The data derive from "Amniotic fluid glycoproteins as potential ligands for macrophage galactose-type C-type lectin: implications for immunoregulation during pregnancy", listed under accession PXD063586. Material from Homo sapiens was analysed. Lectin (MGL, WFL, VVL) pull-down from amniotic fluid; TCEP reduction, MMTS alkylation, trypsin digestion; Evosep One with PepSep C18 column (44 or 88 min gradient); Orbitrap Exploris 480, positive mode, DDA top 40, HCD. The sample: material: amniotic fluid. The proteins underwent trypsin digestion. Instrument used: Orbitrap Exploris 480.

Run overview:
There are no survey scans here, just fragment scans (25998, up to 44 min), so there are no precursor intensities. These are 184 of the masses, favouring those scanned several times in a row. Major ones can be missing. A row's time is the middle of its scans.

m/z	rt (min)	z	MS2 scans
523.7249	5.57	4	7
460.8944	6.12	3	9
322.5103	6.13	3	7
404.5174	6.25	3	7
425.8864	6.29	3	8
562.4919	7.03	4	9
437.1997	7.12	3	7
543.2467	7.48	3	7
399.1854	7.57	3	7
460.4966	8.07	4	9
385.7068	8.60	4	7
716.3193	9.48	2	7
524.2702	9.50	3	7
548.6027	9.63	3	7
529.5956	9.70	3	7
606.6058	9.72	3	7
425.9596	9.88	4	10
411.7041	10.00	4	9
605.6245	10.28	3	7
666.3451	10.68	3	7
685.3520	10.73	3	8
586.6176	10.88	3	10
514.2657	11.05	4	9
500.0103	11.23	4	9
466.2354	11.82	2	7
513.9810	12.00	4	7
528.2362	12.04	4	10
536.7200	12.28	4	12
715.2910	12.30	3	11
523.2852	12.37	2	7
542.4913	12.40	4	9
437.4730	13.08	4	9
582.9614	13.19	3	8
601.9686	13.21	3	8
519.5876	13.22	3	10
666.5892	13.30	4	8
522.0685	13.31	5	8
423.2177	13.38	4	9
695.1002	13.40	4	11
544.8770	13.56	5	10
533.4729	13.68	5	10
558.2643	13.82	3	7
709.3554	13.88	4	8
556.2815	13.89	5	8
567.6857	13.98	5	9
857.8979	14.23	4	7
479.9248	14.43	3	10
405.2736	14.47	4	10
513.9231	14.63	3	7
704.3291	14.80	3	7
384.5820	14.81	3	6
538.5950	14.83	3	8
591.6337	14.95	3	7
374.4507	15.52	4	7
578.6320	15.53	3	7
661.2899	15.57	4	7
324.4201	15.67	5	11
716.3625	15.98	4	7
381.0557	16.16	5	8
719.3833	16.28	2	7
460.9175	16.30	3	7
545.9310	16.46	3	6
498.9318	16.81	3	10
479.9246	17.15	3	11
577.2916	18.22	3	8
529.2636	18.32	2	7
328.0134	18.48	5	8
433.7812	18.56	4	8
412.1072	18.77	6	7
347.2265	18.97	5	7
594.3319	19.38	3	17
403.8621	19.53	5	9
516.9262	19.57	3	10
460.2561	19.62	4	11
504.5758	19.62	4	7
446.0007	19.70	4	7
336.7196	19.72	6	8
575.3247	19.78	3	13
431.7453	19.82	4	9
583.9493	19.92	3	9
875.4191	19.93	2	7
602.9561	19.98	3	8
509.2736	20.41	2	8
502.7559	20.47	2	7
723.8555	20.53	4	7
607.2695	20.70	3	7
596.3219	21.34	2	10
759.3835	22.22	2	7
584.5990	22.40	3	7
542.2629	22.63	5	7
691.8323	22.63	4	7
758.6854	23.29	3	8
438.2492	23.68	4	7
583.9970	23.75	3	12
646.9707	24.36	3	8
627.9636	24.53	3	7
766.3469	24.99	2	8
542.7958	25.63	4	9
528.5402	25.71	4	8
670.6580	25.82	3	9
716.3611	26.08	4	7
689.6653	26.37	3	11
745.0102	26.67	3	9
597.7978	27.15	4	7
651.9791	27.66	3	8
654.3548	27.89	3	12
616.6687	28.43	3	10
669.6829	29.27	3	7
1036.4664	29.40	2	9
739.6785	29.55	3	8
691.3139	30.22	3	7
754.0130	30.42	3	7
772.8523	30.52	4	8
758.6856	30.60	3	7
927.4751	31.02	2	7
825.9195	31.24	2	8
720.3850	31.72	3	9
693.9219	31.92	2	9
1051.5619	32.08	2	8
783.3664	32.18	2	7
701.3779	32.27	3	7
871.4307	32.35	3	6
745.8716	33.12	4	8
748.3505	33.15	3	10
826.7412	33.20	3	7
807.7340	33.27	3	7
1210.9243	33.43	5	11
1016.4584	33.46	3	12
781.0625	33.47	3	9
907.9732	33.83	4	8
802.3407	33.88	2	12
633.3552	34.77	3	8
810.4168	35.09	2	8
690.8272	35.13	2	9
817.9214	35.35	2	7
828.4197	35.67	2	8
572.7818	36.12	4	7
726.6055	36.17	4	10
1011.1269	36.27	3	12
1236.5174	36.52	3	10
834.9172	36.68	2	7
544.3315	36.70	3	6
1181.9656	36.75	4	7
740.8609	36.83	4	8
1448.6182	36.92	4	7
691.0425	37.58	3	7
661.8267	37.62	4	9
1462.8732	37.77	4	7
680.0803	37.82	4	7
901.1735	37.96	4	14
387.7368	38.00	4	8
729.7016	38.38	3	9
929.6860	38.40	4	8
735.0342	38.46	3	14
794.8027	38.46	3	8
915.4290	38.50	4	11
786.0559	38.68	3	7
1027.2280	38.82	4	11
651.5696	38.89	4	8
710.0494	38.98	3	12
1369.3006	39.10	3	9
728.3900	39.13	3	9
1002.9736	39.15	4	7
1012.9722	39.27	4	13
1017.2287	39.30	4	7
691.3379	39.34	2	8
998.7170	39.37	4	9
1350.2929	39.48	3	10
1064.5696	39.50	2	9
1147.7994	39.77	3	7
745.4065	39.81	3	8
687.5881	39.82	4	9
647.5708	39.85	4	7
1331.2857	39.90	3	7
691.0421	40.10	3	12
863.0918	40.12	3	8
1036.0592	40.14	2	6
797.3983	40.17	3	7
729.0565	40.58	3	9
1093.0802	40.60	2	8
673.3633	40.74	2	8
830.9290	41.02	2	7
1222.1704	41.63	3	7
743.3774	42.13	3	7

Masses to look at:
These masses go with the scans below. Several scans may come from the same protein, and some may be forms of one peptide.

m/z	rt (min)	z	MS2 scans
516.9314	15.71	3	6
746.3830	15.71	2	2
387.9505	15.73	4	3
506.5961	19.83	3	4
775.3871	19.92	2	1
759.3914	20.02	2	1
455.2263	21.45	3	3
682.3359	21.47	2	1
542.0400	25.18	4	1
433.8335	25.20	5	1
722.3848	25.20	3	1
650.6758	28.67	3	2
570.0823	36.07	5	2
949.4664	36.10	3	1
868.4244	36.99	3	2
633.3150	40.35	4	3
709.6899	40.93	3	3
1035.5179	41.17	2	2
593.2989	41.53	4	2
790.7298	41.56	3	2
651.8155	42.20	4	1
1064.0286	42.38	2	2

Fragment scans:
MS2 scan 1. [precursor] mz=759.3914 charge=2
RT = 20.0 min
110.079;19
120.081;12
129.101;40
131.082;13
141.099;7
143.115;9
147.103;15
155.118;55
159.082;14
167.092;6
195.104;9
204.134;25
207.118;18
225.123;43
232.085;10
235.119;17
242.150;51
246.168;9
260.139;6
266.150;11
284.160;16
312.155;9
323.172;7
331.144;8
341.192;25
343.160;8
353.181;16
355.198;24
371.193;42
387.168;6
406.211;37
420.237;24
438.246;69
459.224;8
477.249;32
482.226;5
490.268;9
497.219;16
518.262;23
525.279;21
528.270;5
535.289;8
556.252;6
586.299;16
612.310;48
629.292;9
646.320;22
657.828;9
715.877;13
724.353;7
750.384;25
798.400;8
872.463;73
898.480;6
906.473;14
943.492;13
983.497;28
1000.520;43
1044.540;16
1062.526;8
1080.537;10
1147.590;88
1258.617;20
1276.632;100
Likeliest peptide: (+26.02)-SKEFQLFSSPHGK (prob. 0.70) or none of these (prob. 0.30)
From: Serotransferrin (TF, P02787), if the peptide is right
Explained peaks: 120.08 imm. F; 129.10 y_1-H2O; 204.13 y_2; 225.12 b_2-NH3; 235.12 internal PH; 242.15 b_2; 341.19 y_3; 353.18 b_3-H2O; 371.19 b_3; 420.24 y_4-H2O; 438.25 y_4; 490.27 a_4; 518.26 b_4; 525.28 y_5; 612.31 y_6; 629.29 b_5-NH3; 646.32 b_5; 657.83 b_11++; 750.38 precursor-H2O++; 872.46 y_8; 906.47 b_7; 983.50 y_9-NH3; 1000.52 y_9; 1062.53 b_9-H2O; 1080.54 b_9; 1147.59 y_10; 1258.62 y_11-H2O; 1276.63 y_11

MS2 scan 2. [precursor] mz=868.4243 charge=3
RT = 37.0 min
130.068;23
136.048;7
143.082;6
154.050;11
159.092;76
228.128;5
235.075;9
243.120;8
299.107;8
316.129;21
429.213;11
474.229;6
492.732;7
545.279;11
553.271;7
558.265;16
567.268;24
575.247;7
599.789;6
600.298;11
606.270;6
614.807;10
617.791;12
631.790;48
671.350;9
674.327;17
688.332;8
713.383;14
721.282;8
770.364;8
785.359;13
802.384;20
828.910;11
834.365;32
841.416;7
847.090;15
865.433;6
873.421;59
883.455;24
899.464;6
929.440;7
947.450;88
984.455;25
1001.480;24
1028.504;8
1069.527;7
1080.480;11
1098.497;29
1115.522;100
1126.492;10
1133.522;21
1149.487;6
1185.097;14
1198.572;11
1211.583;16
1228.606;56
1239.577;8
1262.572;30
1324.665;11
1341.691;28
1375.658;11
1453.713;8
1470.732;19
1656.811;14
Likeliest peptide: SM(+15.99)GGKEDLIWELLNQAQEH(+57.02)FGK (prob. 0.65) or SM(+15.99)GGKEDLIWELLNQAQEHFGK(+57.02) (prob. 0.05) or none of these (prob. 0.30)
From: Serotransferrin (TF, P02787), if the peptide is right
Explained peaks (best match): 159.09 imm. W; 235.08 b_2; 316.13 internal WE; 429.21 internal IWE; 474.23 b_9++; 492.73 y_8-NH3++; 545.28 y_4; 558.27 y_9++; 567.27 b_10++; 614.81 y_10++; 631.79 b_11++; 671.35 y_11++; 674.33 y_5; 688.33 b_12++; 721.28 b_7; 770.36 b_8-CH4SO; 785.36 y_6-NH3; 802.38 y_6; 828.91 y_13++; 834.37 b_8; 847.09 precursor-CH4SO+++; 873.42 y_7; 883.46 b_9-CH4SO; 929.44 b_9-H2O; 947.45 b_9; 984.46 y_8-NH3; 1001.48 y_8; 1069.53 b_10-CH4SO; 1098.50 y_9-NH3; 1115.52 y_9; 1133.52 b_10; 1185.10 y_20++; 1198.57 b_11-CH4SO; 1211.58 y_10-NH3; 1228.61 y_10; 1262.57 b_11; 1324.67 y_11-NH3; 1341.69 y_11; 1375.66 b_12; 1453.71 y_12-NH3; 1470.73 y_12; 1656.81 y_13

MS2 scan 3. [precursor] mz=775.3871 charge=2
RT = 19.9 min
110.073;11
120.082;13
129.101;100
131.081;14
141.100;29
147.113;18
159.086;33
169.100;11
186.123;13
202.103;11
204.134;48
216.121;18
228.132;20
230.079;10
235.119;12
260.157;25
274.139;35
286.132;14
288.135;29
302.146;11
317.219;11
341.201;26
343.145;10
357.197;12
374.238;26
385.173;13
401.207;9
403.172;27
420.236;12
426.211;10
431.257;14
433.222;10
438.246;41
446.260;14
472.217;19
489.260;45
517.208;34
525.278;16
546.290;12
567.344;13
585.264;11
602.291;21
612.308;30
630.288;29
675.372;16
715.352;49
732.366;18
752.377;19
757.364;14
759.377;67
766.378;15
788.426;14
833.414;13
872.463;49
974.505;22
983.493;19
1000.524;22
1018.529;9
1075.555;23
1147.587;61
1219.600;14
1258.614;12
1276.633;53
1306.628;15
Likeliest peptide: SK(+58.01)EFQLFSSPHGK (prob. 0.75) or none of these (prob. 0.25)
From: Serotransferrin (TF, P02787), if the peptide is right
Explained peaks: 110.07 imm. H; 120.08 imm. F; 129.10 y_1-H2O; 147.11 y_1; 186.12 y_2-H2O; 204.13 y_2; 274.14 b_2; 385.17 b_3-H2O; 420.24 y_4-H2O; 438.25 y_4; 525.28 y_5; 612.31 y_6; 759.38 y_7; 766.38 precursor-H2O++; 872.46 y_8; 983.49 y_9-NH3; 1000.52 y_9; 1147.59 y_10; 1258.61 y_11-H2O; 1276.63 y_11

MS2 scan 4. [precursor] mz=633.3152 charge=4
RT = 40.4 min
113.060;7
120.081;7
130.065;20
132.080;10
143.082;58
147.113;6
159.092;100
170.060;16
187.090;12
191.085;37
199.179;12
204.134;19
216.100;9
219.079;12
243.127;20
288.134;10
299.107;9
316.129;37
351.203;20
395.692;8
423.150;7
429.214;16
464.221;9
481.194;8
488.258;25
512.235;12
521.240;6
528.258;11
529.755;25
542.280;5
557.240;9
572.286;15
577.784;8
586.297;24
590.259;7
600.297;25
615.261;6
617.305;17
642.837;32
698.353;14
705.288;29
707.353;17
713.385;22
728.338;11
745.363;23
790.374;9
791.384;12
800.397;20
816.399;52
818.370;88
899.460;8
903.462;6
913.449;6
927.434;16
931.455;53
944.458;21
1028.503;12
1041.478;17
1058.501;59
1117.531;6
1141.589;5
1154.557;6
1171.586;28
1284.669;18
Likeliest peptide: SMGGKEDLIWELLNQAQEHFGK (prob. 0.99)
From: Serotransferrin (TF, P02787)
Explained peaks: 120.08 imm. F; 147.11 y_1; 159.09 imm. W; 191.09 a_2; 204.13 y_2; 219.08 b_2; 288.13 internal WE-CO; 316.13 internal WE; 351.20 y_3; 429.21 internal IWE; 464.22 y_8-NH3++; 488.26 y_4; 521.24 y_9-NH3++; 529.76 y_9++; 577.78 y_10-NH3++; 586.30 y_10++; 590.26 b_6; 617.31 y_5; 642.84 y_11++; 698.35 y_12-H2O++; 705.29 b_7; 707.35 y_12++; 728.34 y_6-NH3; 745.36 y_6; 790.37 a_8; 800.40 y_13++; 816.40 y_7; 818.37 b_8; 903.46 a_9; 913.45 b_9-H2O; 927.43 y_8-NH3; 931.46 b_9; 944.46 y_8; 1041.48 y_9-NH3; 1058.50 y_9; 1117.53 b_10; 1154.56 y_10-NH3; 1171.59 y_10; 1284.67 y_11

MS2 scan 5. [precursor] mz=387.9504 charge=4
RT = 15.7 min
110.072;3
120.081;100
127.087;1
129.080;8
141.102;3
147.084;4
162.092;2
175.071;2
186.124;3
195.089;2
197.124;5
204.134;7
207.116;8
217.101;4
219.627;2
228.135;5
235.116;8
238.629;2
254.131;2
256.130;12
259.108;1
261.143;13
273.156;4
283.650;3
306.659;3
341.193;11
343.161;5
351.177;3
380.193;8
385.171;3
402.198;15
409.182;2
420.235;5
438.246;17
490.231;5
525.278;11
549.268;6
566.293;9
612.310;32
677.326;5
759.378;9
Likeliest peptide: (+57.02)-SKEFQLFSSPHGK (prob. 0.40) or SK(+57.02)EFQLFSSPHGK (prob. 0.30) or none of these (prob. 0.30)
From: Serotransferrin (TF, P02787), if the peptide is right
Explained peaks (best match): 110.07 imm. H; 120.08 imm. F; 175.07 internal SS; 186.12 y_2-H2O; 195.09 internal HG; 204.13 y_2; 219.63 y_4++; 256.13 b_2-NH3; 273.16 b_2; 306.66 y_6++; 341.19 y_3; 380.19 y_7++; 385.17 b_3-NH3; 402.20 b_3; 409.18 internal SSPH; 420.24 y_4-H2O; 438.25 y_4; 525.28 y_5; 549.27 b_4; 612.31 y_6; 677.33 b_5; 759.38 y_7

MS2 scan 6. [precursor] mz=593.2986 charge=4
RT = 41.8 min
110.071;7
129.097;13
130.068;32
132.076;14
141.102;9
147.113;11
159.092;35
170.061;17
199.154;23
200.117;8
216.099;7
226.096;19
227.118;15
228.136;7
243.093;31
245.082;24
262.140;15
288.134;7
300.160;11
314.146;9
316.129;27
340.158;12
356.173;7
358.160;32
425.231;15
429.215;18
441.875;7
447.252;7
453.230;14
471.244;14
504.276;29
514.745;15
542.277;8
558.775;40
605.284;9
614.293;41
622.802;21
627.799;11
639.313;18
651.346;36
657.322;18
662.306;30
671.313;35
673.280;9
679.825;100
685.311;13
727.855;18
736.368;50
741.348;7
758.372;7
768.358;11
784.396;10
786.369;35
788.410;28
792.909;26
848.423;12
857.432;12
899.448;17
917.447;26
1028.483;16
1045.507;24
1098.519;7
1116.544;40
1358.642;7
Likeliest peptide: EDLIWELLNQAQEHFGK(+57.02)DK (prob. 0.90)
From: Serotransferrin (TF, P02787)
Explained peaks: 110.07 imm. H; 147.11 y_1; 159.09 imm. W; 228.14 internal LN; 262.14 y_2; 288.13 internal WE-CO; 314.15 internal NQA; 316.13 internal WE; 358.16 b_3; 429.22 internal IWE; 447.25 y_3; 453.23 b_4-H2O; 471.24 b_4; 504.28 y_4; 514.75 y_8-NH3++; 558.78 y_9++; 614.29 y_10-NH3++; 622.80 y_10++; 639.31 b_5-H2O; 651.35 y_5; 657.32 b_5; 671.31 y_11-NH3++; 679.83 y_11++; 727.86 y_12-NH3++; 736.37 y_12++; 758.37 a_6; 768.36 b_6-H2O; 784.40 y_13-NH3++; 786.37 b_6; 788.41 y_6; 792.91 y_13++; 848.42 y_14-H2O++; 857.43 y_14++; 899.45 b_7; 917.45 y_7; 1028.48 y_8-NH3; 1045.51 y_8; 1116.54 y_9; 1358.64 y_11

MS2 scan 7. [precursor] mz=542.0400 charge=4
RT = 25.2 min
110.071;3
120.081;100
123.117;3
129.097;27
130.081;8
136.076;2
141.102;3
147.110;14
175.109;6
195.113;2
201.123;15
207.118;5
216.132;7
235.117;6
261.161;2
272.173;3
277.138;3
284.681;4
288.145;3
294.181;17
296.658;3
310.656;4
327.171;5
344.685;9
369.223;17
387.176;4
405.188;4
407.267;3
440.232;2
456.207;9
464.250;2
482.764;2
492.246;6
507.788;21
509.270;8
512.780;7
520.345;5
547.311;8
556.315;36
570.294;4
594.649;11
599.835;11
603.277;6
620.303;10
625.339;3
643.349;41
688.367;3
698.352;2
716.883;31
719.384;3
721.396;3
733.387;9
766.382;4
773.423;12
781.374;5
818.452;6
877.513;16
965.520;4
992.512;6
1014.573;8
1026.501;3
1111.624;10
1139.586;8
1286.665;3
Likeliest peptide: SKEFQLFSSPHGK(+57.02)DLLFK (prob. 0.60) or SKEFQLFSSPHGKD(+57.02)LLFK (prob. 0.10) or none of these (prob. 0.30)
From: Serotransferrin (TF, P02787), if the peptide is right
Explained peaks (best match): 110.07 imm. H; 120.08 imm. F; 216.13 b_2; 235.12 internal PH; 261.16 internal LF; 294.18 y_2; 310.66 b_5++; 407.27 y_3; 464.25 a_4; 492.25 b_4; 507.79 y_8++; 520.35 y_4; 547.31 y_9-H2O++; 556.32 y_9++; 599.84 y_10++; 603.28 b_5-NH3; 620.30 b_5; 643.35 y_11++; 716.88 y_12++; 733.39 b_6; 773.42 y_13++; 877.51 y_7; 1014.57 y_8; 1111.62 y_9

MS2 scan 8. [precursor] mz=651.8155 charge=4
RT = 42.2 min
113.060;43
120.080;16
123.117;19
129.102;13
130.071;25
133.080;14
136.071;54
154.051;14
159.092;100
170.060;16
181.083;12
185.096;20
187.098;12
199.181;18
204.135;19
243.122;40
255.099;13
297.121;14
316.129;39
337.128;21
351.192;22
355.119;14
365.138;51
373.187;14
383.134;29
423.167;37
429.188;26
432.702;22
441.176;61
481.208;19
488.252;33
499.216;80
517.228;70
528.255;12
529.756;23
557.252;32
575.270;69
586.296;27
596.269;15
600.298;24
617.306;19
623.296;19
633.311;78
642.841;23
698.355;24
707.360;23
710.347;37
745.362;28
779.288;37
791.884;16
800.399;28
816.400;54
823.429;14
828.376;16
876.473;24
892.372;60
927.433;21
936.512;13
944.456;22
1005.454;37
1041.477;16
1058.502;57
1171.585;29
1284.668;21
Relative to scan 4, the neutral mass is about 74.00 Da heavier. Recurring here: scan 4's y_9, y_9++, y_10, y_10++, y_11, y_11++, y_12++ and y_13++. Moved by the same mass: that scan's b_7 to 779.29, b_8 to 892.37, b_9 to 1005.45.
Likeliest peptide: SM(+15.99)GGK(+58.01)EDLIWELLNQAQEHFGK (prob. 0.65) or none of these (prob. 0.35)
From: Serotransferrin (TF, P02787), if the peptide is right
Explained peaks: 120.08 imm. F; 129.10 y_1-H2O; 159.09 imm. W; 204.14 y_2; 373.19 y_6++; 529.76 y_9++; 586.30 y_10++; 596.27 b_10++; 617.31 y_5; 642.84 y_11++; 698.36 y_12-H2O++; 707.36 y_12++; 745.36 y_6; 779.29 b_7; 791.88 y_13-NH3++; 800.40 y_13++; 816.40 y_7; 828.38 b_8-CH4SO; 892.37 b_8; 927.43 y_8-NH3; 944.46 y_8; 1005.45 b_9; 1041.48 y_9-NH3; 1058.50 y_9; 1171.59 y_10; 1284.67 y_11

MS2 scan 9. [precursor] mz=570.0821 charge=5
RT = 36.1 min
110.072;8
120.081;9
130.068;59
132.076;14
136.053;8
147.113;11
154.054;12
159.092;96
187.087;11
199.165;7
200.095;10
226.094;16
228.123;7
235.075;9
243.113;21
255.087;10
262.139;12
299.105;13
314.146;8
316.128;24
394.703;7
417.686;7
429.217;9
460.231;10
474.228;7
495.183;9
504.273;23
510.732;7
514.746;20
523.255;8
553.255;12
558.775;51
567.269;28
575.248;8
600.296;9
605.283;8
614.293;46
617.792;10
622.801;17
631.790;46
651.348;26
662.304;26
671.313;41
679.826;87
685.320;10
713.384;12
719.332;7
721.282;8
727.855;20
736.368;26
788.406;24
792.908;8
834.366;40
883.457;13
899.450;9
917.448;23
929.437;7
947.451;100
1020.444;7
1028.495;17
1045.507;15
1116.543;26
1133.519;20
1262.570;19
Compared with scan 6, the neutral mass is about 476.21 Da heavier. The peaks in common include scan 6's y_7, y_8, y_9, y_9++, y_10++, y_11++, y_12++ and y_13++. Shifted by that mass: scan 6's b_3 to 834.37 (b_8 here), b_4 to 947.45 (b_9 here), b_5 to 1133.52 (b_10 here), b_6 to 1262.57 (b_11 here).
Likeliest peptide: SM(+15.99)GGKEDLIWELLNQAQEHFGK(+57.02)DK (prob. 0.70) or none of these (prob. 0.30)
From: Serotransferrin (TF, P02787), if the peptide is right
Explained peaks: 110.07 imm. H; 120.08 imm. F; 147.11 y_1; 159.09 imm. W; 235.08 b_2; 262.14 y_2; 314.15 internal NQA; 316.13 internal WE; 394.70 y_6++; 417.69 b_8++; 474.23 b_9++; 504.27 y_4; 514.75 y_8-NH3++; 523.26 y_8++; 558.78 y_9++; 567.27 b_10++; 614.29 y_10-NH3++; 622.80 y_10++; 631.79 b_11++; 651.35 y_5; 671.31 y_11-NH3++; 679.83 y_11++; 721.28 b_7; 727.86 y_12-NH3++; 736.37 y_12++; 788.41 y_6; 792.91 y_13++; 834.37 b_8; 883.46 b_9-CH4SO; 917.45 y_7; 929.44 b_9-H2O; 947.45 b_9; 1045.51 y_8; 1116.54 y_9; 1133.52 b_10; 1262.57 b_11

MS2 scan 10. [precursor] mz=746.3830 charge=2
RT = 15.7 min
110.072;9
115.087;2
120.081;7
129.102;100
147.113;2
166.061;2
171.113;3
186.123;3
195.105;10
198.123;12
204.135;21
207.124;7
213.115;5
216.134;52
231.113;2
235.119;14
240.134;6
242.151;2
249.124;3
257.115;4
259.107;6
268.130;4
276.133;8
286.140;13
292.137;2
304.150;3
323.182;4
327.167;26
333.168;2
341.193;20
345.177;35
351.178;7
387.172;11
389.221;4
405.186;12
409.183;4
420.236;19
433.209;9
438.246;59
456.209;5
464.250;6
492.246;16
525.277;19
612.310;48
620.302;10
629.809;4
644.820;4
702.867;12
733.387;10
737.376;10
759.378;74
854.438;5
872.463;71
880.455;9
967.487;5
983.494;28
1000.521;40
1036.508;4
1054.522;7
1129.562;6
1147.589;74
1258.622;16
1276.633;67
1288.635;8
Likeliest peptide: SKEFQLFSSPHGK (prob. 0.99)
From: Serotransferrin (TF, P02787)
Explained peaks: 110.07 imm. H; 120.08 imm. F; 129.10 y_1-H2O; 147.11 y_1; 186.12 y_2-H2O; 198.12 b_2-H2O; 204.14 y_2; 207.12 internal PH-CO; 216.13 b_2; 235.12 internal PH; 242.15 internal QL; 276.13 internal FQ; 323.18 y_3-H2O; 327.17 b_3-H2O; 341.19 y_3; 345.18 b_3; 389.22 internal FQL; 409.18 internal SSPH; 420.24 y_4-H2O; 438.25 y_4; 464.25 a_4; 492.25 b_4; 525.28 y_5; 612.31 y_6; 620.30 b_5; 629.81 y_11-H2O++; 644.82 b_11++; 702.87 y_12++; 733.39 b_6; 737.38 precursor-H2O++; 759.38 y_7; 872.46 y_8; 880.46 b_7; 967.49 b_8; 983.49 y_9-NH3; 1000.52 y_9; 1036.51 b_9-H2O; 1054.52 b_9; 1147.59 y_10; 1258.62 y_11-H2O; 1276.63 y_11; 1288.64 b_11

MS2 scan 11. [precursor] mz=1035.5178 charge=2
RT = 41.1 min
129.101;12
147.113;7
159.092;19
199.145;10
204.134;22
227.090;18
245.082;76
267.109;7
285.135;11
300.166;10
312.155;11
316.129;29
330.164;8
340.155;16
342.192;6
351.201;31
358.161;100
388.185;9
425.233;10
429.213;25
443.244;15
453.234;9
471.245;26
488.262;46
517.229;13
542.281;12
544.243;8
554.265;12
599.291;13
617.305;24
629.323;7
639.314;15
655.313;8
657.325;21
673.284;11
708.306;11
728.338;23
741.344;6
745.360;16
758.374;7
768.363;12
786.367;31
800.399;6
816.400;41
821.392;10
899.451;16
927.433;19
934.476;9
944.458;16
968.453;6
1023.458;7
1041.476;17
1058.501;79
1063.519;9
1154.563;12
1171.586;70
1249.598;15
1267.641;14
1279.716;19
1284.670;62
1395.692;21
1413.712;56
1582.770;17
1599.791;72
Relative to scan 6, this peptide measures about 300.14 Da lighter. The peaks in common include scan 6's b_3, b_4, b_5, b_6, b_7 and y_1. Moved by the same mass: scan 6's y_4 to 204.13 (y_2 here), y_5 to 351.20 (y_3 here), y_6 to 488.26 (y_4 here), y_7 to 617.31 (y_5 here), y_8 to 745.36 (y_6 here).
Likeliest peptide: EDLIWELLNQAQEHFGK (prob. 0.99)
From: Serotransferrin (TF, P02787)
Explained peaks: 129.10 y_1-H2O; 147.11 y_1; 159.09 imm. W; 204.13 y_2; 267.11 internal EH; 285.14 internal HF; 316.13 internal WE; 330.16 a_3; 351.20 y_3; 358.16 b_3; 429.21 internal IWE; 453.23 b_4-H2O; 471.25 b_4; 488.26 y_4; 599.29 y_5-H2O; 617.31 y_5; 639.31 b_5-H2O; 657.33 b_5; 728.34 y_6-NH3; 745.36 y_6; 758.37 a_6; 768.36 b_6-H2O; 786.37 b_6; 800.40 y_13++; 816.40 y_7; 899.45 b_7; 927.43 y_8-NH3; 944.46 y_8; 1041.48 y_9-NH3; 1058.50 y_9; 1154.56 y_10-NH3; 1171.59 y_10; 1267.64 y_11-NH3; 1284.67 y_11; 1395.69 y_12-H2O; 1413.71 y_12; 1582.77 b_13; 1599.79 y_13

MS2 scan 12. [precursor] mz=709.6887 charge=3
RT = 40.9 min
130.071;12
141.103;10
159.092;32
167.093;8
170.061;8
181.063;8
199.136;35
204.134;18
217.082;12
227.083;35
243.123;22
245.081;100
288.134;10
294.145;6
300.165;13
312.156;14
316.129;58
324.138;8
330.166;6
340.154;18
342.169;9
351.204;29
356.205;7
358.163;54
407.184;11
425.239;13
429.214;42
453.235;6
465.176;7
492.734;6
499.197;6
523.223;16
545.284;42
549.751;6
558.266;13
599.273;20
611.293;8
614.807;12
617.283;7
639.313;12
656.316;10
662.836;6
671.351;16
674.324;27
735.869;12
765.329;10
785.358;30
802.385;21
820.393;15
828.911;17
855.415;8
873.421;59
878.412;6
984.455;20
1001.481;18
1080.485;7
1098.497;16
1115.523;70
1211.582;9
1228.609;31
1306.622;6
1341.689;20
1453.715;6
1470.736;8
Against scan 11, this peptide measures about 57.02 Da heavier. Shared peaks include scan 11's b_3, y_2 and y_3. Shifted by that mass: scan 11's y_4 to 545.28, y_5 to 674.32, y_6 to 802.39, y_7 to 873.42, y_8 to 1001.48.
Likeliest peptide: EDLIWELLNQAQEH(+57.02)FGK (prob. 0.75) or none of these (prob. 0.25)
From: Serotransferrin (TF, P02787), if the peptide is right
Explained peaks: 159.09 imm. W; 204.13 y_2; 217.08 a_2; 288.13 internal WE-CO; 316.13 internal WE; 330.17 a_3; 340.15 b_3-H2O; 351.20 y_3; 358.16 b_3; 429.21 internal IWE; 453.24 b_4-H2O; 492.73 y_8-NH3++; 523.22 internal AQEH(+57.02); 545.28 y_4; 549.75 y_9-NH3++; 558.27 y_9++; 614.81 y_10++; 639.31 b_5-H2O; 656.32 y_5-H2O; 662.84 y_11-NH3++; 671.35 y_11++; 674.32 y_5; 735.87 y_12++; 785.36 y_6-NH3; 802.39 y_6; 820.39 y_13-NH3++; 828.91 y_13++; 855.42 y_7-H2O; 873.42 y_7; 984.46 y_8-NH3; 1001.48 y_8; 1098.50 y_9-NH3; 1115.52 y_9; 1211.58 y_10-NH3; 1228.61 y_10; 1341.69 y_11; 1470.74 y_12

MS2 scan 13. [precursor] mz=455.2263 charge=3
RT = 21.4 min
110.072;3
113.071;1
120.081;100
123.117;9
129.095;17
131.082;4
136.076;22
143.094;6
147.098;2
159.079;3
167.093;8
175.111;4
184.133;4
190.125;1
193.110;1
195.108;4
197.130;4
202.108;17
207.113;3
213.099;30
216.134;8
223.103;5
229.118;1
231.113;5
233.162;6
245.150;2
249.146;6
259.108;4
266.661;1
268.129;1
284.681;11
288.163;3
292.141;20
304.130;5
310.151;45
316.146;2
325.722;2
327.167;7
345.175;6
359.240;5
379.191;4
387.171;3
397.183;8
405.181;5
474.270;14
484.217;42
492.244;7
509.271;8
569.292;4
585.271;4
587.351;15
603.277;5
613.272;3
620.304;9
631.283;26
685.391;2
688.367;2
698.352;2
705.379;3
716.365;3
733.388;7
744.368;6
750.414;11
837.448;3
Compared with scan 10, the neutral mass is about 128.09 Da lighter. The peaks in common include scan 10's b_2, b_3, b_4, b_5 and b_6. Moved by the same mass: scan 10's y_3 to 213.10 (y_2 here), y_4 to 310.15 (y_3 here), y_5 to 397.18 (y_4 here), y_6 to 484.22 (y_5 here), y_7 to 631.28 (y_6 here).
Likeliest peptide: SKEFQLFSSPHG (prob. 0.99)
From: Serotransferrin (TF, P02787)
Explained peaks: 110.07 imm. H; 120.08 imm. F; 213.10 y_2; 216.13 b_2; 292.14 y_3-H2O; 310.15 y_3; 316.15 y_6++; 327.17 b_3-H2O; 345.18 b_3; 397.18 y_4; 484.22 y_5; 492.24 b_4; 603.28 b_5-NH3; 613.27 y_6-H2O; 620.30 b_5; 631.28 y_6; 716.37 b_6-NH3; 733.39 b_6; 744.37 y_7

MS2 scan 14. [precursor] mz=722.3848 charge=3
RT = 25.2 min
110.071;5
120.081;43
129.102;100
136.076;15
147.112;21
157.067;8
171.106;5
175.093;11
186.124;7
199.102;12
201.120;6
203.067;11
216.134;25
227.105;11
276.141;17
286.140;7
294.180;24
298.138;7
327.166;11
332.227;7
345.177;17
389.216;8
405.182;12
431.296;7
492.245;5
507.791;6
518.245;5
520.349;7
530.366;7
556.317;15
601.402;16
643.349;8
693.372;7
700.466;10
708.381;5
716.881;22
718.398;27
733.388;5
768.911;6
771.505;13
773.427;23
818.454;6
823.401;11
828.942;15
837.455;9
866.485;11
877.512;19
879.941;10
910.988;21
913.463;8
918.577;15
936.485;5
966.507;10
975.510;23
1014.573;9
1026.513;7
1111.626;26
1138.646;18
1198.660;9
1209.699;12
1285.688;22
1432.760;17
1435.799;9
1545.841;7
Compared with scan 10, the neutral mass is about 673.38 Da heavier. Shared peaks include that scan's b_2, b_3, b_4, b_6 and y_1. Shifted by that mass: scan 10's y_2 to 877.51 (y_7 here), y_3 to 1014.57 (y_8 here), y_4 to 1111.63 (y_9 here), y_5 to 1198.66 (y_10 here), y_6 to 1285.69 (y_11 here).
Likeliest peptide: SKEFQLFSSPHGK(+57.02)DLLFK (prob. 0.60) or SKEFQLFSSPHGKD(+57.02)LLFK (prob. 0.10) or none of these (prob. 0.30)
From: Serotransferrin (TF, P02787), if the peptide is right
Explained peaks (best match): 110.07 imm. H; 120.08 imm. F; 129.10 y_1-H2O; 147.11 y_1; 216.13 b_2; 294.18 y_2; 327.17 b_3-H2O; 345.18 b_3; 389.22 internal FQL; 492.25 b_4; 507.79 y_8++; 520.35 y_4; 556.32 y_9++; 643.35 y_11++; 693.37 y_17+++; 716.88 y_12++; 733.39 b_6; 773.43 y_13++; 823.40 b_14++; 828.94 y_14-NH3++; 837.46 y_14++; 877.51 y_7; 879.94 b_15++; 910.99 y_15++; 936.49 b_16++; 966.51 y_16-H2O++; 975.51 y_16++; 1014.57 y_8; 1111.63 y_9; 1198.66 y_10; 1285.69 y_11; 1432.76 y_12; 1545.84 y_13

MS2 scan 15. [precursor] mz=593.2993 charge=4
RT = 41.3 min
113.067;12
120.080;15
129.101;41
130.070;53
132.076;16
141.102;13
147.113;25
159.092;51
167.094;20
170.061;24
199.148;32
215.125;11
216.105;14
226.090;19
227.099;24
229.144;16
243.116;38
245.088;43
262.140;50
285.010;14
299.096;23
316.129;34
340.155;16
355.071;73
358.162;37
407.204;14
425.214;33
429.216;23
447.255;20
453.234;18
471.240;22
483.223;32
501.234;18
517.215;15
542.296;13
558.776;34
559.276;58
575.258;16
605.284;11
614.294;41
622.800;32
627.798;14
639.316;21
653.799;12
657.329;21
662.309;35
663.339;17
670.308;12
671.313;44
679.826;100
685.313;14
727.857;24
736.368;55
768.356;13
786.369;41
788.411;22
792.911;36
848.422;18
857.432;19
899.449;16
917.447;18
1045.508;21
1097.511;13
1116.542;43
Same precursor as scan 6 and at about the same time. A modification may sit on another residue here, which would move the fragments between the two sites. Shared peaks include that scan's y_8, y_9, y_9++, y_10++, y_11++, y_12++, y_13++ and y_14++.
Likeliest peptide: EDLIWELLNQAQEH(+57.02)FGKDK (prob. 0.55) or EDLIWELLNQAQEHFGK(+57.02)DK (prob. 0.15) or none of these (prob. 0.30)
From: Serotransferrin (TF, P02787), if the peptide is right
Explained peaks (best match): 120.08 imm. F; 129.10 y_1-H2O; 147.11 y_1; 159.09 imm. W; 215.13 y_4-H2O++; 262.14 y_2; 316.13 internal WE; 340.16 b_3-H2O; 358.16 b_3; 429.22 internal IWE; 447.26 y_4; 453.23 b_4-H2O; 471.24 b_4; 542.30 internal LIWE; 558.78 y_9++; 614.29 y_10-NH3++; 622.80 y_10++; 639.32 b_5-H2O; 657.33 b_5; 671.31 y_11-NH3++; 679.83 y_11++; 727.86 y_12-NH3++; 736.37 y_12++; 768.36 b_6-H2O; 786.37 b_6; 788.41 y_6; 792.91 y_13++; 848.42 y_14-H2O++; 857.43 y_14++; 899.45 b_7; 917.45 y_7; 1045.51 y_8; 1116.54 y_9

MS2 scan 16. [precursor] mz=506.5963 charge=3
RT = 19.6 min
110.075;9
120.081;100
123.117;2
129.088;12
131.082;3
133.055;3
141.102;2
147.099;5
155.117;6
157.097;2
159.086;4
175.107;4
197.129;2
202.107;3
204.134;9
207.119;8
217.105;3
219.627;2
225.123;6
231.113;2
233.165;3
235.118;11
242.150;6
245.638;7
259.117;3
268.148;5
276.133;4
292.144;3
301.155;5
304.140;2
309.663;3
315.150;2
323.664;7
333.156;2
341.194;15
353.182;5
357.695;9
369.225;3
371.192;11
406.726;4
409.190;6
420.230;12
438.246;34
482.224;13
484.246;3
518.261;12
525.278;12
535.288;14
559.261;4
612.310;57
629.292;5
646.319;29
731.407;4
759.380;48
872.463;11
Relative to scan 10, the neutral mass is about 26.02 Da heavier. The peaks in common include that scan's y_2, y_3, y_4, y_5, y_6, y_7 and y_8. Shifted by that mass: that scan's b_2 to 242.15, b_3 to 371.19, b_4 to 518.26, b_5 to 646.32.
Likeliest peptide: (+26.02)-SKEFQLFSSPHGK (prob. 0.85) or none of these (prob. 0.15)
From: Serotransferrin (TF, P02787)
Explained peaks: 120.08 imm. F; 204.13 y_2; 219.63 y_4++; 225.12 b_2-NH3; 235.12 internal PH; 242.15 b_2; 276.13 internal FQ; 315.15 b_5-NH3++; 323.66 b_5++; 341.19 y_3; 353.18 b_3-H2O; 371.19 b_3; 438.25 y_4; 518.26 b_4; 525.28 y_5; 612.31 y_6; 629.29 b_5-NH3; 646.32 b_5; 759.38 y_7; 872.46 y_8

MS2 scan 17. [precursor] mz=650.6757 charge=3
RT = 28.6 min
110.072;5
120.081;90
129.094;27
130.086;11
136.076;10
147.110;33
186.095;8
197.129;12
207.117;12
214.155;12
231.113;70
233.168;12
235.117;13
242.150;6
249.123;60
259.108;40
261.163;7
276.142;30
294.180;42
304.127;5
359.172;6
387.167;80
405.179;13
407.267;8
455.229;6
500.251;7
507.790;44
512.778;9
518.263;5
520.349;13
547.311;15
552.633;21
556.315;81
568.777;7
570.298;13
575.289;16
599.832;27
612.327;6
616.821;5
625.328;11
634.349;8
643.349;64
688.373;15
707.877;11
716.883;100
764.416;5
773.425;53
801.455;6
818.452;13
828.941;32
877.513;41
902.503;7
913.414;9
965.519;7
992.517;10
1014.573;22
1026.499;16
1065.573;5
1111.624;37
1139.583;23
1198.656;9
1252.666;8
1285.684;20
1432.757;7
Likeliest peptide: EFQLFSSPHGK(+57.02)DLLFK (prob. 0.60) or EFQLFSSPHGKD(+57.02)LLFK (prob. 0.10) or none of these (prob. 0.30)
From: Serotransferrin (TF, P02787), if the peptide is right
Explained peaks (best match): 110.07 imm. H; 120.08 imm. F; 130.09 y_1-NH3; 147.11 y_1; 214.16 internal QL-CO; 235.12 internal PH; 242.15 internal QL; 249.12 a_2; 259.11 b_2-H2O; 294.18 y_2; 387.17 b_3-H2O; 405.18 b_3; 407.27 y_3; 500.25 b_4-H2O; 507.79 y_8++; 518.26 b_4; 520.35 y_4; 547.31 y_9-H2O++; 556.32 y_9++; 599.83 y_10++; 634.35 y_11-H2O++; 643.35 y_11++; 707.88 y_12-H2O++; 716.88 y_12++; 764.42 y_13-H2O++; 773.43 y_13++; 828.94 y_14-NH3++; 877.51 y_7; 1014.57 y_8; 1111.62 y_9; 1198.66 y_10; 1285.68 y_11; 1432.76 y_12

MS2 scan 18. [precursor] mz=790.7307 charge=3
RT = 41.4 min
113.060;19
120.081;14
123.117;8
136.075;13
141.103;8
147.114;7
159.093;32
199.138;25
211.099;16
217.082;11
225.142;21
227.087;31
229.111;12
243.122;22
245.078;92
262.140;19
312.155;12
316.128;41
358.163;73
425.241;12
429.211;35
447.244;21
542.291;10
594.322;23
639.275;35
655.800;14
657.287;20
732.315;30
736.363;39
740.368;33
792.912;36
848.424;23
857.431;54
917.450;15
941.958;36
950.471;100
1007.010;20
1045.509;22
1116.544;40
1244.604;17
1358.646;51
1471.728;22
Same neutral mass as scan 6, in a different charge state and at about the same time. A modification may sit on another residue here, which would move the fragments between the two sites. The peaks in common include scan 6's y_2, y_7, y_8, y_9, y_11, y_12++, y_13++ and y_14++.
Likeliest peptide: EDLIWELLNQAQEH(+57.02)FGKDK (prob. 0.55) or EDLIWELLNQAQE(+57.02)HFGKDK (prob. 0.15) or none of these (prob. 0.30)
From: Serotransferrin (TF, P02787), if the peptide is right
Explained peaks (best match): 120.08 imm. F; 147.11 y_1; 159.09 imm. W; 217.08 a_2; 245.08 b_2; 262.14 y_2; 316.13 internal WE; 358.16 b_3; 429.21 internal IWE; 594.32 y_5; 736.36 y_12++; 792.91 y_13++; 848.42 y_14-H2O++; 857.43 y_14++; 917.45 y_7; 941.96 y_15-NH3++; 950.47 y_15++; 1007.01 y_16++; 1045.51 y_8; 1116.54 y_9; 1244.60 y_10; 1358.65 y_11; 1471.73 y_12

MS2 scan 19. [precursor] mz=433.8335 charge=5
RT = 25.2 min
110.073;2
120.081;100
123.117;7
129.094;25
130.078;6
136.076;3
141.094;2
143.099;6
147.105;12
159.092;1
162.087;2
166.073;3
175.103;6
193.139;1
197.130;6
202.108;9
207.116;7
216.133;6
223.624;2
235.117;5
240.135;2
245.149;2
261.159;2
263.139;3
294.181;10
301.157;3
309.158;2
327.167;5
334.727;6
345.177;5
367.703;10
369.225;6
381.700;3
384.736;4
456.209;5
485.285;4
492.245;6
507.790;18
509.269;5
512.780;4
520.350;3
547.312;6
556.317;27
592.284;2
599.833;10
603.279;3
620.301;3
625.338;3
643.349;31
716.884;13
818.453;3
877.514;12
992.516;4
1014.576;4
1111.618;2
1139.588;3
Relative to scan 10, the neutral mass is about 673.38 Da heavier. The peaks in common include scan 10's b_2, b_3, b_4 and b_5. Shifted by that mass: that scan's y_2 to 877.51 (y_7 here), y_3 to 1014.58 (y_8 here), y_4 to 1111.62 (y_9 here).
Likeliest peptide: SKEFQLFSSPHGK(+57.02)DLLFK (prob. 0.60) or SKEFQLFSSPHGKD(+57.02)LLFK (prob. 0.10) or none of these (prob. 0.30)
From: Serotransferrin (TF, P02787), if the peptide is right
Explained peaks (best match): 110.07 imm. H; 120.08 imm. F; 216.13 b_2; 261.16 internal LF; 294.18 y_2; 327.17 b_3-H2O; 345.18 b_3; 492.25 b_4; 507.79 y_8++; 520.35 y_4; 547.31 y_9-H2O++; 556.32 y_9++; 592.28 internal PHGK(+57.02)D; 599.83 y_10++; 603.28 b_5-NH3; 620.30 b_5; 643.35 y_11++; 716.88 y_12++; 877.51 y_7; 1014.58 y_8; 1111.62 y_9

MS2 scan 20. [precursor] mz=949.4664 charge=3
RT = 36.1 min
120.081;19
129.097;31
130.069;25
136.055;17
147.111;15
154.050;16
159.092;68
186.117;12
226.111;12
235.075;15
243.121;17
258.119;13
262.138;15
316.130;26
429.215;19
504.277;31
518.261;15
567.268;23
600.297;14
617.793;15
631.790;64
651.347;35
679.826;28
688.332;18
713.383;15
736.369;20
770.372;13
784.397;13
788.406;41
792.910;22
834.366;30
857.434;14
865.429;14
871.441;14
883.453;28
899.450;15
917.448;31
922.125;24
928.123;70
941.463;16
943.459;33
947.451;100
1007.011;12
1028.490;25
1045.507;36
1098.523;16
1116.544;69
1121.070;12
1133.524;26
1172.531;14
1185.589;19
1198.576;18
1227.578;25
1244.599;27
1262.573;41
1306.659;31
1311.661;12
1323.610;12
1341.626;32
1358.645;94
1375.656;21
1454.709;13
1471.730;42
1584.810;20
Compared with scan 6, this peptide measures about 476.21 Da heavier. Shared peaks include that scan's y_7, y_8, y_9, y_11, y_11++, y_12++, y_13++ and y_14++. Moved by the same mass: scan 6's b_3 to 834.37 (b_8 here), b_4 to 947.45 (b_9 here), b_5 to 1133.52 (b_10 here), b_6 to 1262.57 (b_11 here), b_7 to 1375.66 (b_12 here).
Likeliest peptide: SM(+15.99)GGKEDLIWELLNQAQEHFGK(+57.02)DK (prob. 0.70) or none of these (prob. 0.30)
From: Serotransferrin (TF, P02787), if the peptide is right
Explained peaks: 120.08 imm. F; 147.11 y_1; 159.09 imm. W; 235.08 b_2; 262.14 y_2; 316.13 internal WE; 429.22 internal IWE; 504.28 y_4; 567.27 b_10++; 631.79 b_11++; 651.35 y_5; 679.83 y_11++; 688.33 b_12++; 736.37 y_12++; 770.37 b_8-CH4SO; 784.40 y_13-NH3++; 788.41 y_6; 792.91 y_13++; 834.37 b_8; 857.43 y_14++; 871.44 y_22+++; 883.45 b_9-CH4SO; 917.45 y_7; 941.46 y_15-H2O++; 943.46 precursor-H2O+++; 947.45 b_9; 1007.01 y_16++; 1045.51 y_8; 1098.52 b_19++; 1116.54 y_9; 1121.07 y_18++; 1133.52 b_10; 1185.59 y_19++; 1198.58 b_11-CH4SO; 1227.58 y_10-NH3; 1244.60 y_10; 1262.57 b_11; 1306.66 y_22++; 1311.66 b_12-CH4SO; 1341.63 y_11-NH3; 1358.65 y_11; 1375.66 b_12; 1454.71 y_12-NH3; 1471.73 y_12; 1584.81 y_13

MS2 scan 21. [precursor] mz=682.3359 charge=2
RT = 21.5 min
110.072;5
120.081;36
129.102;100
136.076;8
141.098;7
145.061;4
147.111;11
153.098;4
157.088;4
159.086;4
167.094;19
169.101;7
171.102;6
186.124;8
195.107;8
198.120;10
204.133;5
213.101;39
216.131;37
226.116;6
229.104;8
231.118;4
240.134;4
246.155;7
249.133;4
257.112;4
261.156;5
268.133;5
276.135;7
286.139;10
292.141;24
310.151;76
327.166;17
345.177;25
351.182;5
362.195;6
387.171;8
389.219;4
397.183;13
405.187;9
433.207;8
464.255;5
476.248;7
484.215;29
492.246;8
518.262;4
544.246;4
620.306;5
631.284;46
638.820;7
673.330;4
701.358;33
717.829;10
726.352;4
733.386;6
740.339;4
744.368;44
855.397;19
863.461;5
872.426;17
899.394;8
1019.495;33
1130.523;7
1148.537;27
Same neutral mass as scan 13, at another charge and at about the same time. Shared peaks include scan 13's b_5, b_6, y_2, y_3, y_4, y_5, y_6 and y_7.
Likeliest peptide: SKEFQLFSSPHG (prob. 0.99)
From: Serotransferrin (TF, P02787)
Explained peaks: 110.07 imm. H; 120.08 imm. F; 213.10 y_2; 216.13 b_2; 276.14 internal FQ; 292.14 y_3-H2O; 310.15 y_3; 327.17 b_3-H2O; 345.18 b_3; 389.22 internal FQL; 397.18 y_4; 476.25 internal QLFS; 484.22 y_5; 492.25 b_4; 518.26 internal EFQL; 620.31 b_5; 631.28 y_6; 638.82 y_11++; 673.33 precursor-H2O++; 726.35 y_7-H2O; 733.39 b_6; 744.37 y_7; 855.40 y_8-NH3; 872.43 y_8; 1019.50 y_9; 1130.52 y_10-H2O; 1148.54 y_10

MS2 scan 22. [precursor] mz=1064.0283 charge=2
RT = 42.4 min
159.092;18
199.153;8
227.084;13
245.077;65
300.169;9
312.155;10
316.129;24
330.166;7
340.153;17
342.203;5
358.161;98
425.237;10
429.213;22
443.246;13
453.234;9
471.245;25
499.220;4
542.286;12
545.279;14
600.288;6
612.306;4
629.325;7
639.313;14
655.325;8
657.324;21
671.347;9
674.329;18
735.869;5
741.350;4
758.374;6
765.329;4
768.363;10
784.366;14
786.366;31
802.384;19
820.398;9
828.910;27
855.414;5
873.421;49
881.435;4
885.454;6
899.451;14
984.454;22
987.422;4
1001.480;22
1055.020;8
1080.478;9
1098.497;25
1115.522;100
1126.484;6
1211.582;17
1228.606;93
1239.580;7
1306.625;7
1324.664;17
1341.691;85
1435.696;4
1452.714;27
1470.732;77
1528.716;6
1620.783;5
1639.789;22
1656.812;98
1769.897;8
Against scan 11, the neutral mass is about 57.02 Da heavier. The peaks in common include scan 11's b_3, b_4, b_5, b_6 and b_7. Shifted by that mass: that scan's y_4 to 545.28, y_5 to 674.33, y_6 to 802.38, y_7 to 873.42, y_8 to 1001.48.
Likeliest peptide: EDLIWELLNQAQEH(+57.02)FGK (prob. 0.70) or none of these (prob. 0.30)
From: Serotransferrin (TF, P02787), if the peptide is right
Explained peaks: 159.09 imm. W; 245.08 b_2; 300.17 internal IW; 316.13 internal WE; 330.17 a_3; 340.15 b_3-H2O; 342.20 internal DLI; 358.16 b_3; 429.21 internal IWE; 443.25 a_4; 453.23 b_4-H2O; 471.25 b_4; 545.28 y_4; 629.33 a_5; 639.31 b_5-H2O; 657.32 b_5; 671.35 y_11++; 674.33 y_5; 735.87 y_12++; 758.37 a_6; 768.36 b_6-H2O; 784.37 y_6-H2O; 786.37 b_6; 802.38 y_6; 820.40 y_13-NH3++; 828.91 y_13++; 855.41 y_7-H2O; 873.42 y_7; 881.44 b_7-H2O; 885.45 y_14++; 899.45 b_7; 984.45 y_8-NH3; 1001.48 y_8; 1055.02 precursor-H2O++; 1098.50 y_9-NH3; 1115.52 y_9; 1211.58 y_10-NH3; 1228.61 y_10; 1324.66 y_11-NH3; 1341.69 y_11; 1452.71 y_12-H2O; 1470.73 y_12; 1639.79 y_13-NH3; 1656.81 y_13; 1769.90 y_14

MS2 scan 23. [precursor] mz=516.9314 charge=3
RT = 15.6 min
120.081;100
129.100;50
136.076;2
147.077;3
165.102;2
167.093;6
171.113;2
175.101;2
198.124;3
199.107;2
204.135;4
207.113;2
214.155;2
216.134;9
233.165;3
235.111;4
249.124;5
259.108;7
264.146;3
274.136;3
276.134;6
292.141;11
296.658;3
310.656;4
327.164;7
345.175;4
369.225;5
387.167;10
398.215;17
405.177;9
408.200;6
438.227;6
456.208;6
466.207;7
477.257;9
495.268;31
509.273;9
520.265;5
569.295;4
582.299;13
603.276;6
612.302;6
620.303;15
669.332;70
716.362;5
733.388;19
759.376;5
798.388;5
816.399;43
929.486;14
Relative to scan 10, the neutral mass is about 57.02 Da heavier. Recurring here: scan 10's b_2, b_3, b_5, b_6 and y_2. Shifted by that mass: that scan's y_3 to 398.22, y_4 to 495.27, y_5 to 582.30, y_6 to 669.33, y_7 to 816.40.
Likeliest peptide: SKEFQLFSSPH(+57.02)GK (prob. 0.70) or none of these (prob. 0.30)
From: Serotransferrin (TF, P02787), if the peptide is right
Explained peaks: 120.08 imm. F; 198.12 b_2-H2O; 199.11 b_2-NH3; 204.14 y_2; 216.13 b_2; 264.15 internal PH(+57.02)-CO; 276.13 internal FQ; 292.14 internal PH(+57.02); 310.66 b_5++; 327.16 b_3-H2O; 345.18 b_3; 387.17 internal EFQ-H2O; 398.22 y_3; 405.18 internal EFQ; 466.21 internal SSPH(+57.02); 477.26 y_4-H2O; 495.27 y_4; 520.27 y_9-H2O++; 582.30 y_5; 603.28 b_5-NH3; 620.30 b_5; 669.33 y_6; 716.36 b_6-NH3; 733.39 b_6; 798.39 y_7-H2O; 816.40 y_7; 929.49 y_8

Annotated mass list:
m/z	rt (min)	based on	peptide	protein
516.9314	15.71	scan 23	SKEFQLFSSPH(+57.02)GK (uncertain)	TF, if the peptide is right
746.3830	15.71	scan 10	SKEFQLFSSPHGK	TF
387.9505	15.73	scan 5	(+57.02)-SKEFQLFSSPHGK (only a guess)	TF, if the peptide is right
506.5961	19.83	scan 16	(+26.02)-SKEFQLFSSPHGK	TF
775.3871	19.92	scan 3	SK(+58.01)EFQLFSSPHGK (uncertain)	TF, if the peptide is right
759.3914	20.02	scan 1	(+26.02)-SKEFQLFSSPHGK (uncertain)	TF, if the peptide is right
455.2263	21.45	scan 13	SKEFQLFSSPHG	TF
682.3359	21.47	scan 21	SKEFQLFSSPHG	TF
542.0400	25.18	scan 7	SKEFQLFSSPHGK(+57.02)DLLFK (uncertain)	TF, if the peptide is right
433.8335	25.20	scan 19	SKEFQLFSSPHGK(+57.02)DLLFK (uncertain)	TF, if the peptide is right
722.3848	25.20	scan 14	SKEFQLFSSPHGK(+57.02)DLLFK (uncertain)	TF, if the peptide is right
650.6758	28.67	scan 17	EFQLFSSPHGK(+57.02)DLLFK (uncertain)	TF, if the peptide is right
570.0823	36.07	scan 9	SM(+15.99)GGKEDLIWELLNQAQEHFGK(+57.02)DK (uncertain)	TF, if the peptide is right
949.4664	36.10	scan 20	SM(+15.99)GGKEDLIWELLNQAQEHFGK(+57.02)DK (uncertain)	TF, if the peptide is right
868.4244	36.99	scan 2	SM(+15.99)GGKEDLIWELLNQAQEH(+57.02)FGK (uncertain)	TF, if the peptide is right
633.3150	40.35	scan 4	SMGGKEDLIWELLNQAQEHFGK	TF
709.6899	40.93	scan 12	EDLIWELLNQAQEH(+57.02)FGK (uncertain)	TF, if the peptide is right
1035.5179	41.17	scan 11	EDLIWELLNQAQEHFGK	TF
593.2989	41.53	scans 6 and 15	EDLIWELLNQAQEHFGK(+57.02)DK	TF
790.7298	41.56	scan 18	EDLIWELLNQAQEH(+57.02)FGKDK (uncertain)	TF, if the peptide is right
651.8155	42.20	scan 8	SM(+15.99)GGK(+58.01)EDLIWELLNQAQEHFGK (uncertain)	TF, if the peptide is right
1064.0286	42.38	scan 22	EDLIWELLNQAQEH(+57.02)FGK (uncertain)	TF, if the peptide is right

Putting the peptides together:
- Scans 4, 6, 10, 11, 13, 16 and 21: 5 peptides of Serotransferrin (TF, P02787). These scans cover residues 274-310 of its 698 residues. Scans 1, 2, 3, 5, 7, 8, 9, 12, 14, 15, 17, 18, 19, 20, 22 and 23 may belong here too.